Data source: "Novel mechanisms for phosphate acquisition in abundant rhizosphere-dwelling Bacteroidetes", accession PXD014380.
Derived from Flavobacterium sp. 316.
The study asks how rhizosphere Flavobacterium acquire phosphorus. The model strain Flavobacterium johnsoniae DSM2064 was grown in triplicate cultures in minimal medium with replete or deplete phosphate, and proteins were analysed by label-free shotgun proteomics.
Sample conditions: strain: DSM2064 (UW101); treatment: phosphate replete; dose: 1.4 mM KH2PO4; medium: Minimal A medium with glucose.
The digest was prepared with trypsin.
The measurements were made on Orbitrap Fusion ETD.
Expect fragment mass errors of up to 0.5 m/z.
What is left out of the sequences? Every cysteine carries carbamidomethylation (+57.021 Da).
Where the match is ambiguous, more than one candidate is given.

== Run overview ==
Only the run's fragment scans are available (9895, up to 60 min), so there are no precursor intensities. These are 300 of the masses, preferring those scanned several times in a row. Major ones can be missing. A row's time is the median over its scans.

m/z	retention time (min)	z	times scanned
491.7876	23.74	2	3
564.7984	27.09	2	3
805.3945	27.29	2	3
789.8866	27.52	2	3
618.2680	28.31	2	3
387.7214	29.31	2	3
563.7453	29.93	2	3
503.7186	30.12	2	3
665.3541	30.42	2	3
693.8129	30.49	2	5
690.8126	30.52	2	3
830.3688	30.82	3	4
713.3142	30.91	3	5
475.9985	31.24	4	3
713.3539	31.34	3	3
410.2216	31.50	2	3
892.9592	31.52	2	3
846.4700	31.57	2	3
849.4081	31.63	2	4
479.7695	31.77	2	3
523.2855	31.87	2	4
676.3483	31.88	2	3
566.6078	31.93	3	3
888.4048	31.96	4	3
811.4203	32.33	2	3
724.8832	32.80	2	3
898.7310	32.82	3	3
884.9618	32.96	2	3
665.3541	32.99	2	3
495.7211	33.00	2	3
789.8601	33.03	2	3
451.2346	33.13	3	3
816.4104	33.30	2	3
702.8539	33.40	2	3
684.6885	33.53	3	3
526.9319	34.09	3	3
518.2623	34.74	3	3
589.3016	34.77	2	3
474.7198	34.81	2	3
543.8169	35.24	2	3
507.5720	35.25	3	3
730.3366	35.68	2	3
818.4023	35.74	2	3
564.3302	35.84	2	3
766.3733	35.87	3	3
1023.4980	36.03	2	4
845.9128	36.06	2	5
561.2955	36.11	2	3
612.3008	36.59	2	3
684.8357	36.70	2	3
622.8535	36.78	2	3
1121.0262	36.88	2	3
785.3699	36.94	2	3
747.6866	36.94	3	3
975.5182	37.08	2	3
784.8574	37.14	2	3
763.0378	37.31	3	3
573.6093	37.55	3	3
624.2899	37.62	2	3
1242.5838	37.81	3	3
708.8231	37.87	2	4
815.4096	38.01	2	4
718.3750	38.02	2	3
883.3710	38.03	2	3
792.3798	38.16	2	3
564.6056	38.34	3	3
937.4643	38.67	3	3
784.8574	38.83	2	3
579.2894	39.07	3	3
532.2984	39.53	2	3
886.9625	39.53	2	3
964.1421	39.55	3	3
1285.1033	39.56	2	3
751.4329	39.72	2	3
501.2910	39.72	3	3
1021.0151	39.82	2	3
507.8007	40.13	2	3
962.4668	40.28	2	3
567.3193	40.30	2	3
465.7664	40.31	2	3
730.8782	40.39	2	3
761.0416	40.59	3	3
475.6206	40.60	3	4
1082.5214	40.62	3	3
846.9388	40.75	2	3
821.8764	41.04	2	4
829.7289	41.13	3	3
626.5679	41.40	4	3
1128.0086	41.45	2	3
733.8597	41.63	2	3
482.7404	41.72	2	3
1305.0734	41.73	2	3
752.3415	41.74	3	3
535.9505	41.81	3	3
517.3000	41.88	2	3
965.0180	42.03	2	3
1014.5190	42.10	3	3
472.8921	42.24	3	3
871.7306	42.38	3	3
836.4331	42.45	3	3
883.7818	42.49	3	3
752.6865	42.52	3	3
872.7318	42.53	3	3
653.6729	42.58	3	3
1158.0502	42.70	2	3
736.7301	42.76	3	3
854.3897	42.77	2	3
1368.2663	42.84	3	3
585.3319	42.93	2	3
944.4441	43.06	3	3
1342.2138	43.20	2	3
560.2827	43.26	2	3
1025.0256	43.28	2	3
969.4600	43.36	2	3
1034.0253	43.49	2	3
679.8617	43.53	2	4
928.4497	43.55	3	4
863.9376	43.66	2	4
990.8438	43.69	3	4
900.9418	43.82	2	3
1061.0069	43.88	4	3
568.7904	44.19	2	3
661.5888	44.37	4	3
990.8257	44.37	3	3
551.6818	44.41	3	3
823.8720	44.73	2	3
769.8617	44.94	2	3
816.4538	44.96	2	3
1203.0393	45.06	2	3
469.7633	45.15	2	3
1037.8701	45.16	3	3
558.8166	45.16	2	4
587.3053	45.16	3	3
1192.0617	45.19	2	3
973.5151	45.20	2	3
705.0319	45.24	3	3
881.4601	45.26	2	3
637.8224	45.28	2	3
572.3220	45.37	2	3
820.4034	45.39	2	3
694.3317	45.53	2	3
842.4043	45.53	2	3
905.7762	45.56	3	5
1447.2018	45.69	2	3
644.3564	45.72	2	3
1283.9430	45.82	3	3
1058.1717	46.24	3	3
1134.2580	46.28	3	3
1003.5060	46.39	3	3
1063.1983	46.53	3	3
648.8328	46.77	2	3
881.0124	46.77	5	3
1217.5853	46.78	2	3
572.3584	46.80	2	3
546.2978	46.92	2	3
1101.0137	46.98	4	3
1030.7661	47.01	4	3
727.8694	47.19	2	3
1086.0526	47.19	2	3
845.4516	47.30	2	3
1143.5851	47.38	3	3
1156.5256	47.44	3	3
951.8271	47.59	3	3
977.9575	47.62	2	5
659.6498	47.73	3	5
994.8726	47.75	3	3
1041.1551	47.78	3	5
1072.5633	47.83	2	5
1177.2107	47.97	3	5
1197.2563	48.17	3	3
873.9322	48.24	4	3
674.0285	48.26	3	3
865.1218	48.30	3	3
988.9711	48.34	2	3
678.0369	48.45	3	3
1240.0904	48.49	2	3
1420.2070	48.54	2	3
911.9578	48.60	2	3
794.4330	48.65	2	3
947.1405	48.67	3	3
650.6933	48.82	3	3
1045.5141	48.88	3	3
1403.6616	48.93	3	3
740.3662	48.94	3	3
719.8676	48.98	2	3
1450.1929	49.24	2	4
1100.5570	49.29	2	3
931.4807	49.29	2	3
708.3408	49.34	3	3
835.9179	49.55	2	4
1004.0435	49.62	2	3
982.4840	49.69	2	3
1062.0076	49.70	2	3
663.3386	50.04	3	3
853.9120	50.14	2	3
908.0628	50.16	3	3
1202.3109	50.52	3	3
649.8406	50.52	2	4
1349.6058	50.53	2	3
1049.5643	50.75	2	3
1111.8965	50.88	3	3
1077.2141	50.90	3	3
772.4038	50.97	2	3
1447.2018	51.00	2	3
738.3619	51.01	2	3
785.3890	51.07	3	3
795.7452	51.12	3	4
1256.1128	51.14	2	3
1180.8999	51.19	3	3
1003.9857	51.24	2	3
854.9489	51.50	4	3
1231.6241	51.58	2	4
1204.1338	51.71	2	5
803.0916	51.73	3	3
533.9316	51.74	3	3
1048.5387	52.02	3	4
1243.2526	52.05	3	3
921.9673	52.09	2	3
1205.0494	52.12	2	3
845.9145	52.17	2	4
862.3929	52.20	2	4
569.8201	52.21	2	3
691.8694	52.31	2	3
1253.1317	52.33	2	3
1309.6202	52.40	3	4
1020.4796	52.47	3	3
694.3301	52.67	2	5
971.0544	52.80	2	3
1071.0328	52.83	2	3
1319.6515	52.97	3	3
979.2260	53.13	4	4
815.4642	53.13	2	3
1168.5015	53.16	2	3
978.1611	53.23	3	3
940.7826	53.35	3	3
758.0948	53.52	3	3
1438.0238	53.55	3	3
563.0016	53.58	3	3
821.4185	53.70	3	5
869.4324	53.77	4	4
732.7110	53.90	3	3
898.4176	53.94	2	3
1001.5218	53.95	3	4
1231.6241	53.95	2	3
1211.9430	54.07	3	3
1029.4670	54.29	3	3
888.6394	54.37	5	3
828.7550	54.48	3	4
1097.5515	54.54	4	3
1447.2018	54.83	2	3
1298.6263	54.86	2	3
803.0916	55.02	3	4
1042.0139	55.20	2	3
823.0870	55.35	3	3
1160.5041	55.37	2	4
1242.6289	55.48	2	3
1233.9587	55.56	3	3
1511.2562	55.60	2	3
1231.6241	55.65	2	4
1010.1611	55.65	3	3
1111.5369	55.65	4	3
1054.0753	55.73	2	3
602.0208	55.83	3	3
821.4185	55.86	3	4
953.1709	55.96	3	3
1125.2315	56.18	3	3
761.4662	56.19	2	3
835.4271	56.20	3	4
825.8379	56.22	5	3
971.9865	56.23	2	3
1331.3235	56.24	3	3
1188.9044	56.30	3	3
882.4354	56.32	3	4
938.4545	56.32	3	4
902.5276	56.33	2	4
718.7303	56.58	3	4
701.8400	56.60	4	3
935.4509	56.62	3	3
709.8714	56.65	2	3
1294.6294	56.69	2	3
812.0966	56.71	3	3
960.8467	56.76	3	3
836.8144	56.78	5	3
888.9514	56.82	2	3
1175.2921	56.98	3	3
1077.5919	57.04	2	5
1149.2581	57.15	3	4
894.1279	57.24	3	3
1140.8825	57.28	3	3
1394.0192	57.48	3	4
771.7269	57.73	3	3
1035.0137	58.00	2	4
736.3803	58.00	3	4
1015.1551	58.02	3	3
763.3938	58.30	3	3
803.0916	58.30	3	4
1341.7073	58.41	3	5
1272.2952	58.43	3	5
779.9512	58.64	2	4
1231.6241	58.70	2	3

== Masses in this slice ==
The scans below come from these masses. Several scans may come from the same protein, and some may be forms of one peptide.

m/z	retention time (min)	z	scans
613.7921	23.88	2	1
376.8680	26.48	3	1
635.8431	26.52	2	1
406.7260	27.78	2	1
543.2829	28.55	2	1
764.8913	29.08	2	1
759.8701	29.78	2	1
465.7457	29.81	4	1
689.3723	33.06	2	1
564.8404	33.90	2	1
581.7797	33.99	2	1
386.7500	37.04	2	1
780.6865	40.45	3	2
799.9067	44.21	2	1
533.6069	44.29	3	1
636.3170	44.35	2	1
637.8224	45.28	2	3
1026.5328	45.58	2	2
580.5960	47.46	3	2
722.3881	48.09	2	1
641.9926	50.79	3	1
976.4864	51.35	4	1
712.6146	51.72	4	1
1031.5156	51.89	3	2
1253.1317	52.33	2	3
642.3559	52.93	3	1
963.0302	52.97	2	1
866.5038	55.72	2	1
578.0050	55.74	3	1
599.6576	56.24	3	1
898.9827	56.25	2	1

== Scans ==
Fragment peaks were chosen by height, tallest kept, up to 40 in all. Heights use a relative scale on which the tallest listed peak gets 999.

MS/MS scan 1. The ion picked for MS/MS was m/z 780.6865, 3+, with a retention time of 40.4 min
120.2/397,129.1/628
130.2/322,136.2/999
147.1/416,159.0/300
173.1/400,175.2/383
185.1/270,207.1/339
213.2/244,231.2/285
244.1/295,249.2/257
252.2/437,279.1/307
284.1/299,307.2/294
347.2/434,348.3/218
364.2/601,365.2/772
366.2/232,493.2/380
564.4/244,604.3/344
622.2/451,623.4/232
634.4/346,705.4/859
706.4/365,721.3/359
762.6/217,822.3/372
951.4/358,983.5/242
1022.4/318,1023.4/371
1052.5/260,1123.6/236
Peaks accounted for: y1 +K = 147.1 | y2 +C = 307.2 | y3 +G = 364.2 | y4 +E = 493.2 | y5 +E = 622.2 | y6 +V = 721.3 | y7 +T = 822.3 | y8 +E = 951.4 | y9 +A = 1022.4 | y10 +T = 1123.6 | b2 +HN = 252.2 | b3 +I = 365.2 | b6 +PTA = 634.4 | b7 +A = 705.4 | b9 +YD = 983.5 | y1-H2O = 129.1 | b10-H2O = 1052.5 | immonium F = 120.2 | immonium Y = 136.2 | b3 M+1 = 366.2 | y5 M+1 = 623.4 | b7 M+1 = 706.4
Candidate sequences:
1) HNIPTAAYDSFTAETVEEGCK (prob. 0.99)
Source protein: Phosphoribosylamine--glycine ligase (purD, A0ABY0LBZ9, Flavobacterium anhuiense)

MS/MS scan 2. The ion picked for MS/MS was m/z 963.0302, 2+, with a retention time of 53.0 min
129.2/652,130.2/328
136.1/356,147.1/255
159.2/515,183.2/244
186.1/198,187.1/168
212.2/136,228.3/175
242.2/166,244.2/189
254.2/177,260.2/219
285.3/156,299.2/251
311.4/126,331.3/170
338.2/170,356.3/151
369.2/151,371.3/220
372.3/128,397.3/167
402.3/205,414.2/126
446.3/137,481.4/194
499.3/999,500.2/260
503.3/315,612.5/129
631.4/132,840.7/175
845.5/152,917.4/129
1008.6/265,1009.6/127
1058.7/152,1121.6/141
Peaks accounted for: y1 +K = 147.1 | y2 +L = 260.2 | y3 +W = 446.3 | y4 +G = 503.3 | y5 +Q = 631.4 | y7 +TL = 845.5 | y8 +Y = 1008.6 | y9 +L = 1121.6 | b2 +KV = 228.3 | b3 +Q = 356.3 | b8 = 917.4 | y1-H2O = 129.2 | y2-H2O = 242.2 | b3-H2O = 338.2 | immonium Y = 136.1 | immonium W = 159.2 | y8 M+1 = 1009.6
Candidate sequences:
1) KVQGLDYLYTLQGWLK (prob. 0.99)
Source protein: a variant or close relative of DUF6443 domain-containing protein (UN65_10205, A0AAI8CI82, Flavobacterium columnare)

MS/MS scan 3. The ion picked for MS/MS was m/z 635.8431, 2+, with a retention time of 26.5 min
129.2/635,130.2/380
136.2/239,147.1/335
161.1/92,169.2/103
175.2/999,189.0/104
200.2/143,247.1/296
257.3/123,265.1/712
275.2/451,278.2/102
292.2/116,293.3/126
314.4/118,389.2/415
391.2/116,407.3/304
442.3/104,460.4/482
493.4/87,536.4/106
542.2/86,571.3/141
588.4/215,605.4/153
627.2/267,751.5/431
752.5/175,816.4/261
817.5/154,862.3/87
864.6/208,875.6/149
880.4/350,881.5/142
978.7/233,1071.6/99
Peaks accounted for: y1 +K = 147.1 | y2 +K = 275.2 | y4 +GQ = 460.4 | y5 +K = 588.4 | y6 +Y = 751.5 | y7 +I = 864.6 | y8 +N = 978.7 | b2 +EY = 293.3 | b3 +N = 407.3 | y1-H2O = 129.2 | y2-H2O = 257.3 | y4-H2O = 442.3 | b3-H2O = 389.2 | a2 = 265.1 | y9++ or y5-NH3 = 571.3 | precursor-H2O++ = 627.2 | immonium Y = 136.2 | y6 M+1 = 752.5
Candidate sequences:
1) EYNIYKGQKK (prob. 0.99)
Source protein: Formylglycine-generating sulfatase enzyme (BB050_01059, A0AAC9D035, Flavobacterium anhuiense)

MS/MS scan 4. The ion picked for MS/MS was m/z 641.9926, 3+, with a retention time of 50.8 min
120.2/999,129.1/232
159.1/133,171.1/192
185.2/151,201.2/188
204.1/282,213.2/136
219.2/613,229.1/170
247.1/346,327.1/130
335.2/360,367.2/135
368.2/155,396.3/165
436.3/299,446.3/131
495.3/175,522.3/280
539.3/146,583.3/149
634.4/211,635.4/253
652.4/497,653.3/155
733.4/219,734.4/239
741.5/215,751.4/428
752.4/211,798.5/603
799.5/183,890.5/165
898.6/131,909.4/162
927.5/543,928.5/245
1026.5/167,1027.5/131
Peaks accounted for: y2 +GK = 204.1 | y3 +M = 335.2 | y4 +T = 436.3 | y5 +F = 583.3 | y7 +GT = 741.5 | y8 +G = 798.5 | y9 +E = 927.5 | y10 +V = 1026.5 | b6 = 539.3 | b7 +L = 652.4 | b8 +V = 751.4 | b4-H2O = 367.2 | b4-NH3 = 368.2 | b6-NH3 = 522.3 | b7-H2O = 634.4 | b7-NH3 = 635.4 | b8-H2O = 733.4 | b8-NH3 = 734.4 | a2 = 229.1 | y1-H2O or b2++ = 129.1 | b9 or y18++ = 898.6 | immonium F = 120.2 | b7 M+1 = 653.3 | b8 M+1 = 752.4 | y8 M+1 = 799.5 | y9 M+1 = 928.5 | y10 M+1 = 1027.5
Candidate sequences:
1) QQAGPGLVFVEGGTFTMGK (prob. 0.99)
Source protein: Formylglycine-generating sulfatase enzyme (BB050_01059, A0AAC9D035, Flavobacterium anhuiense)

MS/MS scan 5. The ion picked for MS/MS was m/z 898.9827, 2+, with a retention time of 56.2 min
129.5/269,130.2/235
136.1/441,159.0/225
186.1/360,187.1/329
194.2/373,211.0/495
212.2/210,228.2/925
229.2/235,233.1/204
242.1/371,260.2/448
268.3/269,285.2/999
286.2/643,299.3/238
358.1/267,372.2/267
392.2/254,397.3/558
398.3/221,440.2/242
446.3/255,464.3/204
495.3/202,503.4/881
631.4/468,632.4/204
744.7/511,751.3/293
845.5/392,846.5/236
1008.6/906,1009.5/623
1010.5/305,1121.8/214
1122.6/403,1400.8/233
Peaks accounted for: y2 +LK = 260.2 | y3 +W = 446.3 | y4 +G = 503.4 | y5 +Q = 631.4 | y6 +L = 744.7 | y7 +T = 845.5 | y8 +Y = 1008.6 | y9 +I = 1121.8 | b2 +VQ = 228.2 | b3 +G = 285.2 | b4 +L = 398.3 | y2-H2O = 242.1 | b2-NH3 = 211.0 | b3-NH3 = 268.3 | b5-H2O = 495.3 | immonium Y = 136.1 | immonium W = 159.0 | y5 M+1 = 632.4 | y7 M+1 = 846.5 | y8 M+1 = 1009.5
Candidate sequences:
1) VQGLDYIYTLQGWLK (prob. 0.65)
2) VQGLDYLYTLQGWLK (prob. 0.30)
The I/L forms fit the peaks equally well.
Source protein: DUF6443 domain-containing protein (UN65_10205, A0AAI8CI82, Flavobacterium columnare)

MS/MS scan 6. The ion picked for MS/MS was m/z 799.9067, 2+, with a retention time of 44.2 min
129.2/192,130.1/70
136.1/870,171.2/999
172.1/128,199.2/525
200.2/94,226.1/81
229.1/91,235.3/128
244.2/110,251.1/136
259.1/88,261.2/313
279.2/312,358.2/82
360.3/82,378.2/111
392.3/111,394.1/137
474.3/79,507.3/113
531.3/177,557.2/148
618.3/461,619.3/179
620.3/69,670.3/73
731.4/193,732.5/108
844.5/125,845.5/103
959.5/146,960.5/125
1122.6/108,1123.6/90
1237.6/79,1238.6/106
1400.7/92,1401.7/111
Peaks accounted for: y2 +NK = 261.2 | y3 +V = 360.3 | y4 +N = 474.3 | y5 +G = 531.3 | y6 +S = 618.3 | y7 +I = 731.4 | y8 +L = 844.5 | y9 +D = 959.5 | y10 +Y = 1122.6 | y11 +D = 1237.6 | y12 +Y = 1400.7 | b2 +VV = 199.2 | y1-H2O = 129.2 | y2-NH3 = 244.2 | a2 = 171.2 | immonium Y = 136.1 | y7 M+1 = 732.5 | y10 M+1 = 1123.6
Candidate sequences:
1) VVYDYDLISGNVNK (prob. 0.99)
Source protein: a variant or close relative of DUF6443 domain-containing protein (UN65_10205, A0AAI8CI82, Flavobacterium columnare)

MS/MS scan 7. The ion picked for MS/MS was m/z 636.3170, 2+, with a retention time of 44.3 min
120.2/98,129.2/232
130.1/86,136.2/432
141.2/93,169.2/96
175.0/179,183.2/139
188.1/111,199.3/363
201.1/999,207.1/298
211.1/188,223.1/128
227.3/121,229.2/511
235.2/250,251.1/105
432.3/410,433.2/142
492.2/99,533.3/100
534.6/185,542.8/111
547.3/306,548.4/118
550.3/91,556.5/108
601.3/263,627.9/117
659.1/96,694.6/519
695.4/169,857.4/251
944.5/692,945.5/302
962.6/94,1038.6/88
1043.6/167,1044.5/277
Peaks accounted for: y1 +R = 175.0 | y4 +GSL = 432.3 | y5 +D = 547.3 | y6 +F = 694.6 | y7 +Y = 857.4 | y8 +S = 944.5 | y9 +V = 1043.6 | b2 +EV = 229.2 | b2-H2O = 211.1 | a2 = 201.1 | a5 = 550.3 | immonium F = 120.2 | immonium Y = 136.2 | y4 M+1 = 433.2 | y5 M+1 = 548.4 | y6 M+1 = 695.4 | y8 M+1 = 945.5
Candidate sequences:
1) EVVSYFDGSLR (prob. 0.99)
Source protein: DUF6443 domain-containing protein (UN65_10205, A0AAI8CI82, Flavobacterium columnare)

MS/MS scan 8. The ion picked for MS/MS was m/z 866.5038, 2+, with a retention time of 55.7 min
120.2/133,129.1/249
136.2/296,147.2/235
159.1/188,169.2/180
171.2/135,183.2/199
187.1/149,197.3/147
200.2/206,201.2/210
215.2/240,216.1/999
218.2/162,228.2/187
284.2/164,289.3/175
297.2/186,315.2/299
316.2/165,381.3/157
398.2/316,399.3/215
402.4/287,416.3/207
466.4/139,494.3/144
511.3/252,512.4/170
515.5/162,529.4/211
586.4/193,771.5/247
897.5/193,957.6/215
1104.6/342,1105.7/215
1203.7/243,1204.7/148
Peaks accounted for: y1 +K = 147.2 | y2 +A = 218.2 | y3 +A = 289.3 | y4 +L = 402.4 | y5 +I = 515.5 | y6 +A = 586.4 | y8 +GQ = 771.5 | y10 +SV = 957.6 | y11 +F = 1104.6 | y12 +V = 1203.7 | b2 +TN = 216.1 | b3 +V = 315.2 | b4 +T = 416.3 | b5 +L = 529.4 | y1-H2O = 129.1 | y2-H2O = 200.2 | y2-NH3 = 201.2 | b3-H2O = 297.2 | b4-H2O = 398.2 | b5-H2O = 511.3 | immonium F = 120.2 | y11 M+1 = 1105.7 | y12 M+1 = 1204.7
Candidate sequences:
1) TNVTLVFSVGQAILAAK (prob. 0.99)
Source protein: Probable transaldolase (tal, A0A444W5G4, Flavobacterium anhuiense)

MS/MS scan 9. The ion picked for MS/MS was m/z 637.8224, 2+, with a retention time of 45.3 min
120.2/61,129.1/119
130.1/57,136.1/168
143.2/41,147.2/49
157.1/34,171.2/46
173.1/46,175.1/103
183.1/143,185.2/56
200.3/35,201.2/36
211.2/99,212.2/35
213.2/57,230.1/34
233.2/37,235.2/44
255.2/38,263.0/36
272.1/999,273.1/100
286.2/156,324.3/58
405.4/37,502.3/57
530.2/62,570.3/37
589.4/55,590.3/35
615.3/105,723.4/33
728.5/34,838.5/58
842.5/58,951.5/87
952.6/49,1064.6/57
Peaks accounted for: y1 +R = 175.1 | y2 +P = 272.1 | y5 +EVD = 615.3 | y6 +L = 728.5 | y7 +N = 842.5 | b2 +LG = 171.2 | b3 +D = 286.2 | y1-H2O = 157.1 | y2-NH3 = 255.2 | b5-NH3 = 530.2 | a2 = 143.2 | a4 = 405.4 | immonium F = 120.2
Candidate sequences:
1) LGDFNLEVDPR (prob. 0.99)
Source protein: Phosphoribosylamine--glycine ligase (purD, A0ABY0LBZ9, Flavobacterium anhuiense)

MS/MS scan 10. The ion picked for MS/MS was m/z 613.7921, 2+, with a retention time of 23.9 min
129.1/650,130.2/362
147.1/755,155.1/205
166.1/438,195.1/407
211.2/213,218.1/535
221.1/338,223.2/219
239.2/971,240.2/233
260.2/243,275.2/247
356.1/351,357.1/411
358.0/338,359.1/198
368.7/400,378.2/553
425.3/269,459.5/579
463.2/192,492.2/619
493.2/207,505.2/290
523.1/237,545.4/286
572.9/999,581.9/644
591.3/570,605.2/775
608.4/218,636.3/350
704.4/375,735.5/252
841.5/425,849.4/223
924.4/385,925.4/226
Peaks accounted for: y1 +K = 147.1 | y2 +A = 218.1 | y3 +C = 378.2 | y4 +N = 492.2 | y5 +V = 591.3 | y6 +I = 704.4 | y7 +H = 841.5 | y9++ +TM[Oxidation] = 545.4 | b2 +HT = 239.2 | b5 +M[Oxidation]HI = 636.3 | b6 +V = 735.5 | b7 +N = 849.4 | b7++ = 425.3 | y1-H2O = 129.1 | b2-H2O = 221.1 | b4-H2O = 505.2 | a2 = 211.2 | a5 = 608.4 | precursor-H2O++ = 605.2 | y4 M+1 = 493.2
Candidate sequences:
1) HTM[Oxidation]HIVNCAK (prob. 0.99)
Source protein: Probable transaldolase (tal, A0A444W5G4, Flavobacterium anhuiense)

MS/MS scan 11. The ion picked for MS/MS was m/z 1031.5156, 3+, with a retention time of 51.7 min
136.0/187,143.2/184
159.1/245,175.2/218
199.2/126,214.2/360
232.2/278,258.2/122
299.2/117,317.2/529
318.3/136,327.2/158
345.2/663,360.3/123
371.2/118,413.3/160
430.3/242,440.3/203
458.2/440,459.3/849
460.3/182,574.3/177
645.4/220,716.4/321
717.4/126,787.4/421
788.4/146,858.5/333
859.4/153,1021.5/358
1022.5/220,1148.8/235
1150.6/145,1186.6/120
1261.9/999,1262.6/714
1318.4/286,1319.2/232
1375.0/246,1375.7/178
Peaks accounted for: y1 +R = 175.2 | y3 +GQ = 360.3 | y4 +V = 459.3 | y5 +D = 574.3 | y6 +A = 645.4 | y7 +A = 716.4 | y8 +A = 787.4 | y9 +A = 858.5 | y10 +Y = 1021.5 | y11 +E = 1150.6 | y20++ = 1148.8 | y22++ +PE = 1261.9 | y23++ +L = 1318.4 | y24++ +I = 1375.0 | b3 +SSG = 232.2 | b4 +I = 345.2 | b5 +I = 458.2 | b3-H2O = 214.2 | b4-H2O = 327.2 | b5-H2O = 440.3 | a4 = 317.2 | immonium Y = 136.0 | immonium W = 159.1 | y4 M+1 = 460.3 | y7 M+1 = 717.4 | y8 M+1 = 788.4 | y9 M+1 = 859.4 | y10 M+1 = 1022.5
Candidate sequences:
1) SSGIILPEYRLPTEAEWEYAAAADVGQR (prob. 0.99)
Source protein: Formylglycine-generating sulfatase enzyme (BB050_01059, A0AAC9D035, Flavobacterium anhuiense)

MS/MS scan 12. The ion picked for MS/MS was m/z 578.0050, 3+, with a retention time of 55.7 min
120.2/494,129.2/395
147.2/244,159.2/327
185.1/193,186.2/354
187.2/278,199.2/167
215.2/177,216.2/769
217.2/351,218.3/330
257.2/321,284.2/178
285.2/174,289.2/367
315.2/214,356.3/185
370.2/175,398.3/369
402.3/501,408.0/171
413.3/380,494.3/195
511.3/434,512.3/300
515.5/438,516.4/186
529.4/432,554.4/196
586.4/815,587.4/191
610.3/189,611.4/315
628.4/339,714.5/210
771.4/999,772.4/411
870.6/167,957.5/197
Same neutral mass as scan 8, in a different charge state and at about the same time. Recurring here: that scan's b5, y1, y3, y4, y5, y6, y8 and y10.
Peaks accounted for: y1 +K = 147.2 | y3 +AA = 289.2 | y4 +L = 402.3 | y5 +I = 515.5 | y6 +A = 586.4 | y7 +Q = 714.5 | y8 +G = 771.4 | y9 +V = 870.6 | y10 +S = 957.5 | b2 +TN = 216.2 | b3 +V = 315.2 | b5 +TL = 529.4 | b6 +V = 628.4 | y1-H2O = 129.2 | b6-H2O = 610.3 | b6-NH3 = 611.4 | immonium F = 120.2 | y5 M+1 = 516.4 | y6 M+1 = 587.4 | y8 M+1 = 772.4
Candidate sequences:
1) TNVTLVFSVGQAILAAK (prob. 0.99)
Source protein: Probable transaldolase (tal, A0A444W5G4, Flavobacterium anhuiense)

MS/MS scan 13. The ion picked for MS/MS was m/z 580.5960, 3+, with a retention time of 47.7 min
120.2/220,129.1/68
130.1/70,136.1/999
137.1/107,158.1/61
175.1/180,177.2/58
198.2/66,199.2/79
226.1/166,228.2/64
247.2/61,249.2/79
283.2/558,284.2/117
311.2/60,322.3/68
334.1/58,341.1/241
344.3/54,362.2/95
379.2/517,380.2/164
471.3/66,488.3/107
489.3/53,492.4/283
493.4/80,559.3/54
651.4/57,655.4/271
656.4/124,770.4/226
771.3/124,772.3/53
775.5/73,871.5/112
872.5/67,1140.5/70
Peaks accounted for: y1 +R = 175.1 | y2 +F = 322.3 | y3 +G = 379.2 | y4 +I = 492.4 | y5 +Y = 655.4 | y6 +D = 770.4 | y7 +T = 871.5 | b2 +YF = 311.2 | b5 +PQD = 651.4 | y1-NH3 = 158.1 | y3-NH3 = 362.2 | a2 = 283.2 | immonium F = 120.2 | immonium Y = 136.1 | y4 M+1 = 493.4 | y5 M+1 = 656.4 | y6 M+1 = 771.3 | y7 M+1 = 872.5
Candidate sequences:
1) YFPQDM[Oxidation]ATDYIGFR (prob. 0.99)
Source protein: Formylglycine-generating sulfatase enzyme (BB050_01059, A0AAC9D035, Flavobacterium anhuiense)

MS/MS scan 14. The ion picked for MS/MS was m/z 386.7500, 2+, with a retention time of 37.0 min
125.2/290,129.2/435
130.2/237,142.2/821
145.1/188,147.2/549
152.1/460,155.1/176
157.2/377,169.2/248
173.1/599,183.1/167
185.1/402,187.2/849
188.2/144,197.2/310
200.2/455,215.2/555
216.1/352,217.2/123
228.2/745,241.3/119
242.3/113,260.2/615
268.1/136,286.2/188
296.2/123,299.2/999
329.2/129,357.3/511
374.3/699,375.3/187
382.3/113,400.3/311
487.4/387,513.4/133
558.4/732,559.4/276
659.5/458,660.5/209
Peaks accounted for: y1 +K = 147.2 | y2 +L = 260.2 | y3 +N = 374.3 | y4 +L = 487.4 | y5 +A = 558.4 | y6 +T = 659.5 | b2 +LT = 215.2 | b3 +A = 286.2 | b5 +LN = 513.4 | y1-H2O = 129.2 | b2-H2O = 197.2 | a2 = 187.2 | y3 M+1 = 375.3 | y5 M+1 = 559.4 | y6 M+1 = 660.5
Candidate sequences:
1) LTALNLK (prob. 0.99)
Source protein: Por secretion system C-terminal sorting domain-containing protein (SAMN02927916_0729, A0ABY0L9C1, Flavobacterium anhuiense)

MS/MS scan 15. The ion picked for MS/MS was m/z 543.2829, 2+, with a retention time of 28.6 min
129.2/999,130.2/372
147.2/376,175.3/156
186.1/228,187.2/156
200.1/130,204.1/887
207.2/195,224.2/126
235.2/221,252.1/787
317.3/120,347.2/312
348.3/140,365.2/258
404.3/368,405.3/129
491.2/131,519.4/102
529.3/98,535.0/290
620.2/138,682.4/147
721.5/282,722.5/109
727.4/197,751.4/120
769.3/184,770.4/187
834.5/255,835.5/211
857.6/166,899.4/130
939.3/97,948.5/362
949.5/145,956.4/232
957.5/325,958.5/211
Peaks accounted for: no assignments
Candidate sequences: none found

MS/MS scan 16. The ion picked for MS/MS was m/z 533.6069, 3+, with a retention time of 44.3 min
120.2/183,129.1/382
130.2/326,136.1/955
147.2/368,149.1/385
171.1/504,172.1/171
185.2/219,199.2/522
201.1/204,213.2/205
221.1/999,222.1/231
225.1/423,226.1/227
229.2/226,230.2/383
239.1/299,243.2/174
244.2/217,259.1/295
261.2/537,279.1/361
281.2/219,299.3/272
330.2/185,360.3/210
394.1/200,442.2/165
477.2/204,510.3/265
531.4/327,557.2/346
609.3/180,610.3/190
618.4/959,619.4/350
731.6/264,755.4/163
The same neutral mass as scan 6, in a different charge state and at about the same time. Shared peaks include that scan's b2, y2, y3, y5, y6 and y7.
Peaks accounted for: y1 +K = 147.2 | y2 +N = 261.2 | y3 +V = 360.3 | y5 +GN = 531.4 | y6 +S = 618.4 | y7 +I = 731.6 | b2 +VV = 199.2 | b4 +YD = 477.2 | b6 +YD = 755.4 | y1-H2O = 129.1 | y2-H2O = 243.2 | y2-NH3 = 244.2 | y11-H2O++ = 610.3 | a2 = 171.1 | immonium Y = 136.1
Candidate sequences:
1) VVYDYDLISGNVNK (prob. 0.99)
Source protein: a variant or close relative of DUF6443 domain-containing protein (UN65_10205, A0AAI8CI82, Flavobacterium columnare)

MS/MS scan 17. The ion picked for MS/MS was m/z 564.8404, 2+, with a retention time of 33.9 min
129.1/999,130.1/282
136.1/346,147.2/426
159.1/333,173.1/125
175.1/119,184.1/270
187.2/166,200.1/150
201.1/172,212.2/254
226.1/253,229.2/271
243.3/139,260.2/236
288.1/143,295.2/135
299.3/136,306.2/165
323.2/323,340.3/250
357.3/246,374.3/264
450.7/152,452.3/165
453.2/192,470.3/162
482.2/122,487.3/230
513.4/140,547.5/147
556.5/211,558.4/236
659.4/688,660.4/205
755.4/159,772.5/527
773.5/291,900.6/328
Compared with scan 14, the neutral mass is about 356.18 Da heavier. Shared peaks include that scan's y1, y2, y3, y4, y5 and y6.
Peaks accounted for: y1 +K = 147.2 | y2 +L = 260.2 | y3 +N = 374.3 | y4 +L = 487.3 | y5 +A = 558.4 | y6 +T = 659.4 | y7 +L = 772.5 | y8 +K = 900.6 | b2 +NN = 229.2 | b3 +K = 357.3 | b4 +L = 470.3 | b7 +TAL = 755.4 | y1-H2O = 129.1 | y2-NH3 = 243.3 | b2-NH3 = 212.2 | b3-NH3 = 340.3 | b4-H2O = 452.3 | b4-NH3 = 453.2 | a2 = 201.1 | y6 M+1 = 660.4 | y7 M+1 = 773.5
Candidate sequences:
1) NNKLTALNLK (prob. 0.99)
Source protein: Por secretion system C-terminal sorting domain-containing protein (SAMN02927916_0729, A0ABY0L9C1, Flavobacterium anhuiense)

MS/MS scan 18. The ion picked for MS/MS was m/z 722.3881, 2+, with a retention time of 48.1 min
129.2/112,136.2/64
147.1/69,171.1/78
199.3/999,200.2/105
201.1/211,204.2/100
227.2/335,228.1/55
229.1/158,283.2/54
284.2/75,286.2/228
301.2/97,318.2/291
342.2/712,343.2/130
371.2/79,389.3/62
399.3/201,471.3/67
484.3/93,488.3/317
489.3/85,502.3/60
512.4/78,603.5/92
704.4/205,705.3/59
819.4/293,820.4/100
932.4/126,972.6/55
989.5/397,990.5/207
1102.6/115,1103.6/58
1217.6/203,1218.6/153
Peaks accounted for: y1 +K = 147.1 | y2 +G = 204.2 | y3 +N = 318.2 | y5 +GL = 488.3 | y6 +D = 603.5 | y7 +T = 704.4 | y8 +D = 819.4 | y9 +I = 932.4 | y10 +G = 989.5 | y11 +L = 1102.6 | y12 +D = 1217.6 | b2 +LI = 227.2 | b3 +D = 342.2 | b5 +LG = 512.4 | y3-NH3 = 301.2 | y5-NH3 = 471.3 | y10-NH3 = 972.6 | a2 = 199.3 | a5 = 484.3 | y5 M+1 = 489.3 | y7 M+1 = 705.3 | y8 M+1 = 820.4 | y10 M+1 = 990.5 | y11 M+1 = 1103.6 | y12 M+1 = 1218.6
Candidate sequences:
1) LIDLGIDTDGLNGK (prob. 0.99)
Source protein: Por secretion system C-terminal sorting domain-containing protein (SAMN02927916_0729, A0ABY0L9C1, Flavobacterium anhuiense)

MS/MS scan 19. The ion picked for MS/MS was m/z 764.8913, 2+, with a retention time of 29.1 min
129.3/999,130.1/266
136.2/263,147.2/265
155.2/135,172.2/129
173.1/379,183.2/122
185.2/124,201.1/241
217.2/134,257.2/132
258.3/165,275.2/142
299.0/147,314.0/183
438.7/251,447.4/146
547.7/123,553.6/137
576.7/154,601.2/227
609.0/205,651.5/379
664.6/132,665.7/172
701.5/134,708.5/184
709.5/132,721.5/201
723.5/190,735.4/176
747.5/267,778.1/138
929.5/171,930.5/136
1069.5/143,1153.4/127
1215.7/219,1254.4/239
Peaks accounted for: y1 +K = 147.2 | y2 +K = 275.2 | y6 = 721.5 | y8 +HA = 929.5 | y11 +GND = 1215.7 | y13++ +SI = 708.5 | b2 +IS = 201.1 | b3 +I = 314.0 | b12 = 1254.4 | y1-H2O = 129.3 | y2-H2O = 257.2 | y2-NH3 = 258.3 | b2-H2O = 183.2 | a2 = 173.1 | immonium Y = 136.2
Candidate sequences:
1) ISIGNDHAGPEYKK (prob. 0.99)
Source protein: Ribose 5-phosphate isomerase B (SAMN02927916_0892, A0ABY0LB64, Flavobacterium anhuiense)

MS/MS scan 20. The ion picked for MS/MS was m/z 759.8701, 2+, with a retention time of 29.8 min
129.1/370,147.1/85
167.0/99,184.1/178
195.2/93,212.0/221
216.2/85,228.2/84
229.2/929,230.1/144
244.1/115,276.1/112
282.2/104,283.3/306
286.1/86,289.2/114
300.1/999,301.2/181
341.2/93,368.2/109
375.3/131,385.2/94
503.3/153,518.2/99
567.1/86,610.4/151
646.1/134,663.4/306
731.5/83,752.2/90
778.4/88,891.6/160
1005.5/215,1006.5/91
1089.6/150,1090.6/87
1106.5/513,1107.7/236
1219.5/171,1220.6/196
Peaks accounted for: y1 +K = 147.1 | y3 +NN = 375.3 | y4 +K = 503.3 | y5 +C = 663.4 | y6 +D = 778.4 | y7 +L = 891.6 | y8 +N = 1005.5 | y9 +T = 1106.5 | y10 +L = 1219.5 | y11++ +A = 646.1 | b2 +NN = 229.2 | b3 +A = 300.1 | y1-H2O = 129.1 | y2-NH3 = 244.1 | y9-NH3 = 1089.6 | b2-NH3 = 212.0 | b3-H2O = 282.2 | b3-NH3 = 283.3 | a4 = 385.2 | b6-H2O or y10++ = 610.4 | y8 M+1 = 1006.5 | y9-NH3 M+1 = 1090.6 | y9 M+1 = 1107.7
Candidate sequences:
1) NNALTNLDCKNNK (prob. 0.99)
Source protein: Por secretion system C-terminal sorting domain-containing protein (SAMN02927916_0729, A0ABY0L9C1, Flavobacterium anhuiense)

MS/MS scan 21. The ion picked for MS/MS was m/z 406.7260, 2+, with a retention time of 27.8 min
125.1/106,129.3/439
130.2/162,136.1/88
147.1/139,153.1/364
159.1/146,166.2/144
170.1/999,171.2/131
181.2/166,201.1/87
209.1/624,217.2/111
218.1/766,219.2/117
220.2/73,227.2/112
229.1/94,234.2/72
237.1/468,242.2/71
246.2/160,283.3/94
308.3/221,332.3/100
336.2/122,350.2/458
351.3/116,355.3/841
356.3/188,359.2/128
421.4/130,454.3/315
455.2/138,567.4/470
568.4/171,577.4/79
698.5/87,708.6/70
Peaks accounted for: y1 +K = 147.1 | y3 +HA = 355.3 | y4 +V = 454.3 | y5 +L = 567.4 | y6 +M = 698.5 | b2 +NM = 246.2 | b3 +L = 359.2 | b2-NH3 = 229.1 | b5-H2O = 577.4 | a2 or y2 = 218.1 | y3 M+1 = 356.3 | y5 M+1 = 568.4
Candidate sequences:
1) NMLVHAK (prob. 0.99)
Source protein: Phosphoribosylamine--glycine ligase (purD, A0ABY0LBZ9, Flavobacterium anhuiense)

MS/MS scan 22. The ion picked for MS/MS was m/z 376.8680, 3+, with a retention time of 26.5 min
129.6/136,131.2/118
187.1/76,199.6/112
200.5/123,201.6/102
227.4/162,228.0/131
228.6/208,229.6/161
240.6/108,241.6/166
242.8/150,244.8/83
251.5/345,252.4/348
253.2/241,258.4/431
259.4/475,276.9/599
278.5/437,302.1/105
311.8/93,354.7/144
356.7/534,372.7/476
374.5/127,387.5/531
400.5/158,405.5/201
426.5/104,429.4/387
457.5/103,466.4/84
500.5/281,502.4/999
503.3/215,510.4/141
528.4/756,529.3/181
Peaks accounted for: y3 +EEK = 405.5 | y4 +P = 502.4 | b5 = 429.4 | b6 +V = 528.4 | y4 M+1 = 503.3 | b6 M+1 = 529.3
Candidate sequences:
1) AGKDGVVPEEK (prob. 0.99)
Source protein: Formylglycine-generating sulfatase enzyme (BB050_01059, A0AAC9D035, Flavobacterium anhuiense)

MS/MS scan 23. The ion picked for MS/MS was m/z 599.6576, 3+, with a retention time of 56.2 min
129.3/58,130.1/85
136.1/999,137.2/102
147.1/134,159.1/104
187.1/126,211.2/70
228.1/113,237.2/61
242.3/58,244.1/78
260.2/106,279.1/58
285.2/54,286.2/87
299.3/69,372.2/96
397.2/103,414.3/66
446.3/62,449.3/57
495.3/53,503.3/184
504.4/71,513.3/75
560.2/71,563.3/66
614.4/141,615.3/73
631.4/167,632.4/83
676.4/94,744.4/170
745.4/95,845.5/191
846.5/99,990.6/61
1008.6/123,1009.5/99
Peaks accounted for: y1 +K = 147.1 | y2 +L = 260.2 | y3 +W = 446.3 | y4 +G = 503.3 | y5 +Q = 631.4 | y6 +L = 744.4 | y7 +T = 845.5 | y8 +Y = 1008.6 | b2 +VQ = 228.1 | b3 +G = 285.2 | b5 +LD = 513.3 | b6 +Y = 676.4 | y1-NH3 = 130.1 | y2-H2O = 242.3 | y5-NH3 = 614.4 | y7-H2O++ = 414.3 | y8-H2O = 990.6 | b2-NH3 = 211.2 | b5-H2O = 495.3 | immonium Y = 136.1 | immonium W = 159.1 | y4 M+1 = 504.4 | y5-NH3 M+1 = 615.3 | y5 M+1 = 632.4 | y6 M+1 = 745.4 | y7 M+1 = 846.5 | y8 M+1 = 1009.5
Candidate sequences:
1) VQGLDYIYTLQGWLK (prob. 0.65)
2) VQGLDYLYTLQGWLK (prob. 0.30)
The I/L forms fit the peaks equally well.
Source protein: DUF6443 domain-containing protein (UN65_10205, A0AAI8CI82, Flavobacterium columnare)

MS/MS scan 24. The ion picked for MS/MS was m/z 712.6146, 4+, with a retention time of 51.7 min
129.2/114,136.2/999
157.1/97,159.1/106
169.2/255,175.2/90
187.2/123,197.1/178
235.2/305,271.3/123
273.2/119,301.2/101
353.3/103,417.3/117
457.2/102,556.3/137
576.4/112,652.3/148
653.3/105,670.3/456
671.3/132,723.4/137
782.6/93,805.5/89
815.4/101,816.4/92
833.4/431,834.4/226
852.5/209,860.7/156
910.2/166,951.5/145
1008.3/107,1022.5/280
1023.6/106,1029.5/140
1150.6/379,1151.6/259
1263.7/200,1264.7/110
Peaks accounted for: y1 +R = 175.2 | y4 +SKW = 576.4 | y5 +F = 723.4 | y6 +E = 852.5 | y7 +V = 951.5 | y8 +A = 1022.5 | y9 +Q = 1150.6 | y12++ +NWI = 782.6 | y14++ +GV = 860.7 | y15++ +V = 910.2 | y17++ +PV = 1008.3 | b2 +HP = 235.2 | b5 +SYA = 556.3 | b6 +N = 670.3 | b7 +Y = 833.4 | b7++ = 417.3 | b9 +PV = 1029.5 | y1-H2O = 157.1 | b6-H2O = 652.3 | b7-H2O = 815.4 | a4 = 457.2 | y10 or y21++ = 1263.7 | immonium Y = 136.2 | immonium W = 159.1 | b6 M+1 = 671.3 | b7 M+1 = 834.4 | y8 M+1 = 1023.6 | y9 M+1 = 1151.6
Candidate sequences:
1) HPSYANYPVVGVNWIQAVEFSKWR (prob. 0.99)
Source protein: Formylglycine-generating sulfatase enzyme (BB050_01059, A0AAC9D035, Flavobacterium anhuiense)

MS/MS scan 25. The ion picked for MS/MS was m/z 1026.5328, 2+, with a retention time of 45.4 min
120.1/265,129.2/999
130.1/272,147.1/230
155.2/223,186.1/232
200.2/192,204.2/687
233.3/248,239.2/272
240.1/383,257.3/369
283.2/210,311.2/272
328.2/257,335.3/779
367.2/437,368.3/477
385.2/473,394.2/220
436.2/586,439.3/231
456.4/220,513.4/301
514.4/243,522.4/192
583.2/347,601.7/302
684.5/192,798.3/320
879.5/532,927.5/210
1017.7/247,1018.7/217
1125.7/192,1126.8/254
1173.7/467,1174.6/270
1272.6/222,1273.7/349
Relative to scan 4, this peptide measures about 128.10 Da heavier. Recurring here: that scan's y2, y3, y4, y5, y8 and y9. Moved by the same mass: that scan's b8 to 879.5 (b9 here).
Peaks accounted for: y1 +K = 147.1 | y2 +G = 204.2 | y3 +M = 335.3 | y4 +T = 436.2 | y5 +F = 583.2 | y6 +T = 684.5 | y8 +GG = 798.3 | y9 +E = 927.5 | y11 +FV = 1173.7 | y12 +V = 1272.6 | b2 +KQ = 257.3 | b3 +Q = 385.2 | b4 +A = 456.4 | b5 +G = 513.4 | b9 = 879.5 | b11 +FV = 1125.7 | y1-H2O = 129.2 | y2-H2O = 186.1 | b2-H2O = 239.2 | b2-NH3 = 240.1 | b3-H2O = 367.2 | b3-NH3 = 368.3 | b4-NH3 = 439.3 | precursor-H2O++ = 1017.7 | immonium F = 120.1 | y11 M+1 = 1174.6
Candidate sequences:
1) KQQAGPGLVFVEGGTFTMGK (prob. 0.99)
Source protein: Formylglycine-generating sulfatase enzyme (BB050_01059, A0AAC9D035, Flavobacterium anhuiense)

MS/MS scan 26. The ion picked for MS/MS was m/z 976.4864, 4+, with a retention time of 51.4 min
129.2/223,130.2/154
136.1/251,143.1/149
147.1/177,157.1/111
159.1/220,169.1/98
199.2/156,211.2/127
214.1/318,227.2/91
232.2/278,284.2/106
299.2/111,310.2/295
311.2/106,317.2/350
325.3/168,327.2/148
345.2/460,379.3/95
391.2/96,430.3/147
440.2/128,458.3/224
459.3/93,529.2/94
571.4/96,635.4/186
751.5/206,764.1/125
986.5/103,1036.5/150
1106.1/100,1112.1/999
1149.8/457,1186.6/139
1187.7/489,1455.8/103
Against scan 11, this peptide measures about 810.39 Da heavier. The peaks in common include scan 11's b3, b4 and b5. Shifted by that mass: scan 11's y6 to 1455.8 (y12 here).
Peaks accounted for: y1 +K = 147.1 | y2 +Y = 310.2 | y10++ = 635.4 | y12 +AD = 1455.8 | y13++ +A = 764.1 | b3 +SSG = 232.2 | b4 +I = 345.2 | b5 +I = 458.3 | b6 +L = 571.4 | y1-H2O = 129.2 | b2-H2O = 157.1 | b3-H2O = 214.1 | b4-H2O = 327.2 | b5-H2O = 440.2 | a4 = 317.2 | a5 = 430.3 | b18++ or y26+++ = 1036.5 | immonium Y = 136.1 | immonium W = 159.1 | b5 M+1 = 459.3
Candidate sequences:
1) SSGIILPEYRLPTEAEWEYAAAADVGQREYNIYK (prob. 0.90)
Source protein: Formylglycine-generating sulfatase enzyme (BB050_01059, A0AAC9D035, Flavobacterium anhuiense)

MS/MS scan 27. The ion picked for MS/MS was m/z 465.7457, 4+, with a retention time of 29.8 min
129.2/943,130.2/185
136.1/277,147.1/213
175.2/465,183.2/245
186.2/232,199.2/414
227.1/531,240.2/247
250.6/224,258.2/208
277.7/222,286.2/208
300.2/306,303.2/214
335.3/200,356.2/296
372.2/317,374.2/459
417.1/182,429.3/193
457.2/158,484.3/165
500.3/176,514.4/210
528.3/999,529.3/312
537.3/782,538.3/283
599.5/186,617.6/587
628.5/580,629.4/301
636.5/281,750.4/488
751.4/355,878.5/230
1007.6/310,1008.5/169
Peaks accounted for: y1 +R = 175.2 | y2 +Q = 303.2 | y3 +A = 374.2 | y4 +Y = 537.3 | y5 +V = 636.5 | y6 +N = 750.4 | y7 +K = 878.5 | y8 +E = 1007.6 | y10++ +PE = 617.6 | b4 = 372.2 | b5 +G = 429.3 | b6 +V = 528.3 | y2-NH3 = 286.2 | y3-H2O = 356.2 | b3-NH3 = 240.2 | a6 = 500.3 | b2 or b3++ = 129.2 | immonium Y = 136.1 | b6 M+1 = 529.3 | y4 M+1 = 538.3 | y8 M+1 = 1008.5
Candidate sequences:
1) AGKDGVVPEEKNVYAQR (prob. 0.99)
Source protein: Formylglycine-generating sulfatase enzyme (BB050_01059, A0AAC9D035, Flavobacterium anhuiense)

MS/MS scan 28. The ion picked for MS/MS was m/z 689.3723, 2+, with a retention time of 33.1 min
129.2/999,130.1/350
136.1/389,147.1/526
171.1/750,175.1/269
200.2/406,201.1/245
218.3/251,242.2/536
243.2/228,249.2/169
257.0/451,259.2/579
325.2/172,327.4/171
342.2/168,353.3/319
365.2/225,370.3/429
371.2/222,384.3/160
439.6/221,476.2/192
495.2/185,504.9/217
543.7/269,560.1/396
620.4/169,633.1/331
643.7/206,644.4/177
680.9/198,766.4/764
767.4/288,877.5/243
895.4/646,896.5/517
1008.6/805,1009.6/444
Peaks accounted for: y1 +K = 147.1 | y2 +A = 218.3 | y3 +F = 365.2 | y7 = 766.4 | y8 +E = 895.4 | y9 +L = 1008.6 | y9++ = 504.9 | y12++ +GAQ = 633.1 | b2 +LG = 171.1 | b3 +A = 242.2 | b4 +Q = 370.3 | y1-H2O = 129.2 | y2-H2O = 200.2 | y4-H2O = 476.2 | y8-H2O = 877.5 | b4-NH3 = 353.3 | a4 = 342.2 | y7 M+1 = 767.4 | y9 M+1 = 1009.6
Candidate sequences:
1) LGAQLEGSKEFAK (prob. 0.99)
Source protein: Phosphoribosylamine--glycine ligase (purD, A0ABY0LBZ9, Flavobacterium anhuiense)

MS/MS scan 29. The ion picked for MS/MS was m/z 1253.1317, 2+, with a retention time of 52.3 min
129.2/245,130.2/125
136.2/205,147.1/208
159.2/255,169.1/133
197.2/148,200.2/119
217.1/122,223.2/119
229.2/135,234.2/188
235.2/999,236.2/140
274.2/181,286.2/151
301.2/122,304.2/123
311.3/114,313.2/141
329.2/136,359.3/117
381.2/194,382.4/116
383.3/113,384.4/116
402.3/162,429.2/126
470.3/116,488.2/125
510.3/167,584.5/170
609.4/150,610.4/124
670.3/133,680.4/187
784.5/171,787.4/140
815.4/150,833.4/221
Compared with scan 24, the neutral mass is about 342.18 Da lighter. Shared peaks include that scan's b2, b6 and b7. Shifted by that mass: scan 24's y4 to 234.2 (y2 here), y5 to 381.2 (y3 here), y6 to 510.3 (y4 here), y7 to 609.4 (y5 here), y8 to 680.4 (y6 here).
Peaks accounted for: y1 +K = 147.1 | y2 +S = 234.2 | y3 +F = 381.2 | y4 +E = 510.3 | y5 +V = 609.4 | y6 +A = 680.4 | b2 +HP = 235.2 | b6 = 670.3 | b7 +Y = 833.4 | y1-H2O = 129.2 | b3-H2O = 304.2 | b7-H2O = 815.4 | b2-H2O or y2-NH3 = 217.1 | immonium Y = 136.2 | immonium W = 159.2
Candidate sequences:
1) HPSYANYPVVGVNWIQAVEFSK (prob. 0.90)
Source protein: Formylglycine-generating sulfatase enzyme (BB050_01059, A0AAC9D035, Flavobacterium anhuiense)

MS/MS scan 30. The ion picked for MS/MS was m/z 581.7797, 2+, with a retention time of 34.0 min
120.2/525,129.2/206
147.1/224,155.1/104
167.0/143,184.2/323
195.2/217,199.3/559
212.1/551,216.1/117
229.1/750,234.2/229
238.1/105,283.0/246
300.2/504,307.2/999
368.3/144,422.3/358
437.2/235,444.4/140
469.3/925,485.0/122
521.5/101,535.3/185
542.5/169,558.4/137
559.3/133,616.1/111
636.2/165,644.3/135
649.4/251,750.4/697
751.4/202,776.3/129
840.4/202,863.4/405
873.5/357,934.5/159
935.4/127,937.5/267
Relative to scan 20, the neutral mass is about 356.18 Da lighter. Recurring here: scan 20's b2, b3 and y1. Shifted by that mass: that scan's y5 to 307.2 (y2 here), y6 to 422.3 (y3 here), y7 to 535.3 (y4 here), y8 to 649.4 (y5 here), y9 to 750.4 (y6 here).
Peaks accounted for: y1 +K = 147.1 | y2 +C = 307.2 | y3 +D = 422.3 | y4 +L = 535.3 | y5 +N = 649.4 | y6 +T = 750.4 | y7 +L = 863.4 | y8 +A = 934.5 | b2 +NN = 229.1 | b3 +A = 300.2 | y1-H2O = 129.2 | b2-NH3 = 212.1 | y6 M+1 = 751.4
Candidate sequences:
1) NNALTNLDCK (prob. 0.99)
Source protein: Por secretion system C-terminal sorting domain-containing protein (SAMN02927916_0729, A0ABY0L9C1, Flavobacterium anhuiense)

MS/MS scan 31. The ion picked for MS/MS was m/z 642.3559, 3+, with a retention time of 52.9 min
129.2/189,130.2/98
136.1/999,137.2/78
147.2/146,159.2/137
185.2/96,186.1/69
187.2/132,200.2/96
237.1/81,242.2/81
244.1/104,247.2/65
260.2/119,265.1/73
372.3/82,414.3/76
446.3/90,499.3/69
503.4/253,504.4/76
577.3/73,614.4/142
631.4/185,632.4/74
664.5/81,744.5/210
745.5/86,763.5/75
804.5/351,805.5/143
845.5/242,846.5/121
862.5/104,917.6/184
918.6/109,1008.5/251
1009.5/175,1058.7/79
The same neutral mass as scan 2, in a different charge state and at about the same time. Shared peaks include that scan's b8, y1, y2, y3, y4, y5, y7 and y8.
Peaks accounted for: y1 +K = 147.2 | y2 +L = 260.2 | y3 +W = 446.3 | y4 +G = 503.4 | y5 +Q = 631.4 | y6 +L = 744.5 | y7 +T = 845.5 | y8 +Y = 1008.5 | b7 = 804.5 | b8 +L = 917.6 | y1-H2O = 129.2 | y2-H2O = 242.2 | y5-NH3 = 614.4 | a2 = 200.2 | immonium Y = 136.1 | immonium W = 159.2 | y4 M+1 = 504.4 | y5 M+1 = 632.4 | y6 M+1 = 745.5 | b7 M+1 = 805.5 | y7 M+1 = 846.5 | b8 M+1 = 918.6 | y8 M+1 = 1009.5
Candidate sequences:
1) KVQGLDYLYTLQGWLK (prob. 0.99)
Source protein: a variant or close relative of DUF6443 domain-containing protein (UN65_10205, A0AAI8CI82, Flavobacterium columnare)

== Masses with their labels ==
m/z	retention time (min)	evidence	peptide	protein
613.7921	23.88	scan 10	HTM[Oxidation]HIVNCAK	tal
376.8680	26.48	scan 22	AGKDGVVPEEK	Formylglycine-generating sulfatase enzyme (A0AAC9D035)
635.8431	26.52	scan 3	EYNIYKGQKK	Formylglycine-generating sulfatase enzyme (A0AAC9D035)
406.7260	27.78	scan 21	NMLVHAK	purD
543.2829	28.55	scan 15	unlabelled	-
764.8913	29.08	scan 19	ISIGNDHAGPEYKK	Ribose 5-phosphate isomerase B (A0ABY0LB64)
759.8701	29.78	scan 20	NNALTNLDCKNNK	Por secretion system C-terminal sorting domain-containing protein (A0ABY0L9C1)
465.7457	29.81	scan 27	AGKDGVVPEEKNVYAQR	Formylglycine-generating sulfatase enzyme (A0AAC9D035)
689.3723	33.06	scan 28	LGAQLEGSKEFAK	purD
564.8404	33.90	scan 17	NNKLTALNLK	Por secretion system C-terminal sorting domain-containing protein (A0ABY0L9C1)
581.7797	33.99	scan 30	NNALTNLDCK	Por secretion system C-terminal sorting domain-containing protein (A0ABY0L9C1)
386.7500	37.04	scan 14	LTALNLK	Por secretion system C-terminal sorting domain-containing protein (A0ABY0L9C1)
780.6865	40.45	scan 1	HNIPTAAYDSFTAETVEEGCK	purD
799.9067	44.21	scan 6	VVYDYDLISGNVNK	a variant or close relative of DUF6443 domain-containing protein (A0AAI8CI82)
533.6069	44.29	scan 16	VVYDYDLISGNVNK	a variant or close relative of DUF6443 domain-containing protein (A0AAI8CI82)
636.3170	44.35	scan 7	EVVSYFDGSLR	DUF6443 domain-containing protein (A0AAI8CI82)
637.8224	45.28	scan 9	LGDFNLEVDPR	purD
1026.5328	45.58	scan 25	KQQAGPGLVFVEGGTFTMGK	Formylglycine-generating sulfatase enzyme (A0AAC9D035)
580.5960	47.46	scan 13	YFPQDM[Oxidation]ATDYIGFR	Formylglycine-generating sulfatase enzyme (A0AAC9D035)
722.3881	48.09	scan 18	LIDLGIDTDGLNGK	Por secretion system C-terminal sorting domain-containing protein (A0ABY0L9C1)
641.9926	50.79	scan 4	QQAGPGLVFVEGGTFTMGK	Formylglycine-generating sulfatase enzyme (A0AAC9D035)
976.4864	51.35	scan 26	SSGIILPEYRLPTEAEWEYAAAADVGQREYNIYK	Formylglycine-generating sulfatase enzyme (A0AAC9D035)
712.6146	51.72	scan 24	HPSYANYPVVGVNWIQAVEFSKWR	Formylglycine-generating sulfatase enzyme (A0AAC9D035)
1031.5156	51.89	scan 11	SSGIILPEYRLPTEAEWEYAAAADVGQR	Formylglycine-generating sulfatase enzyme (A0AAC9D035)
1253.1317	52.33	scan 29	HPSYANYPVVGVNWIQAVEFSK	Formylglycine-generating sulfatase enzyme (A0AAC9D035)
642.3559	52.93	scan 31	KVQGLDYLYTLQGWLK	a variant or close relative of DUF6443 domain-containing protein (A0AAI8CI82)
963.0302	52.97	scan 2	KVQGLDYLYTLQGWLK	a variant or close relative of DUF6443 domain-containing protein (A0AAI8CI82)
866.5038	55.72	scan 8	TNVTLVFSVGQAILAAK	tal
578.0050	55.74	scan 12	TNVTLVFSVGQAILAAK	tal
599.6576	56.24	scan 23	VQGLDYIYTLQGWLK (I or L uncertain)	DUF6443 domain-containing protein (A0AAI8CI82)
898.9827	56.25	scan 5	VQGLDYIYTLQGWLK (I or L uncertain)	DUF6443 domain-containing protein (A0AAI8CI82)

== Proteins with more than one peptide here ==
- Scans 1, 9, 21 and 28: 4 peptides of Phosphoribosylamine--glycine ligase (purD, A0ABY0LBZ9, Flavobacterium anhuiense). These scans cover residues 99-111, 117-137, 174-180 and 322-332 of its 424 residues.
- Scans 2, 5, 6, 7, 16, 23 and 31: 4 peptides of DUF6443 domain-containing protein (UN65_10205, A0AAI8CI82, Flavobacterium columnare) or of its close relatives.
- Scans 3, 4, 11, 13, 22, 24, 25, 26, 27 and 29: 10 peptides of Formylglycine-generating sulfatase enzyme (BB050_01059, A0AAC9D035, Flavobacterium anhuiense). These scans cover residues 55-74, 156-179, 241-295 and 530-543 of its 561 residues.
- Scans 8, 10 and 12: 2 peptides of Probable transaldolase (tal, A0A444W5G4, Flavobacterium anhuiense). These scans cover residues 108-124 and 171-180 of its 218 residues.
- Scans 14, 17, 18, 20 and 30: 5 peptides of Por secretion system C-terminal sorting domain-containing protein (SAMN02927916_0729, A0ABY0L9C1, Flavobacterium anhuiense). These scans cover residues 767-786 and 849-862 of its 1097 residues.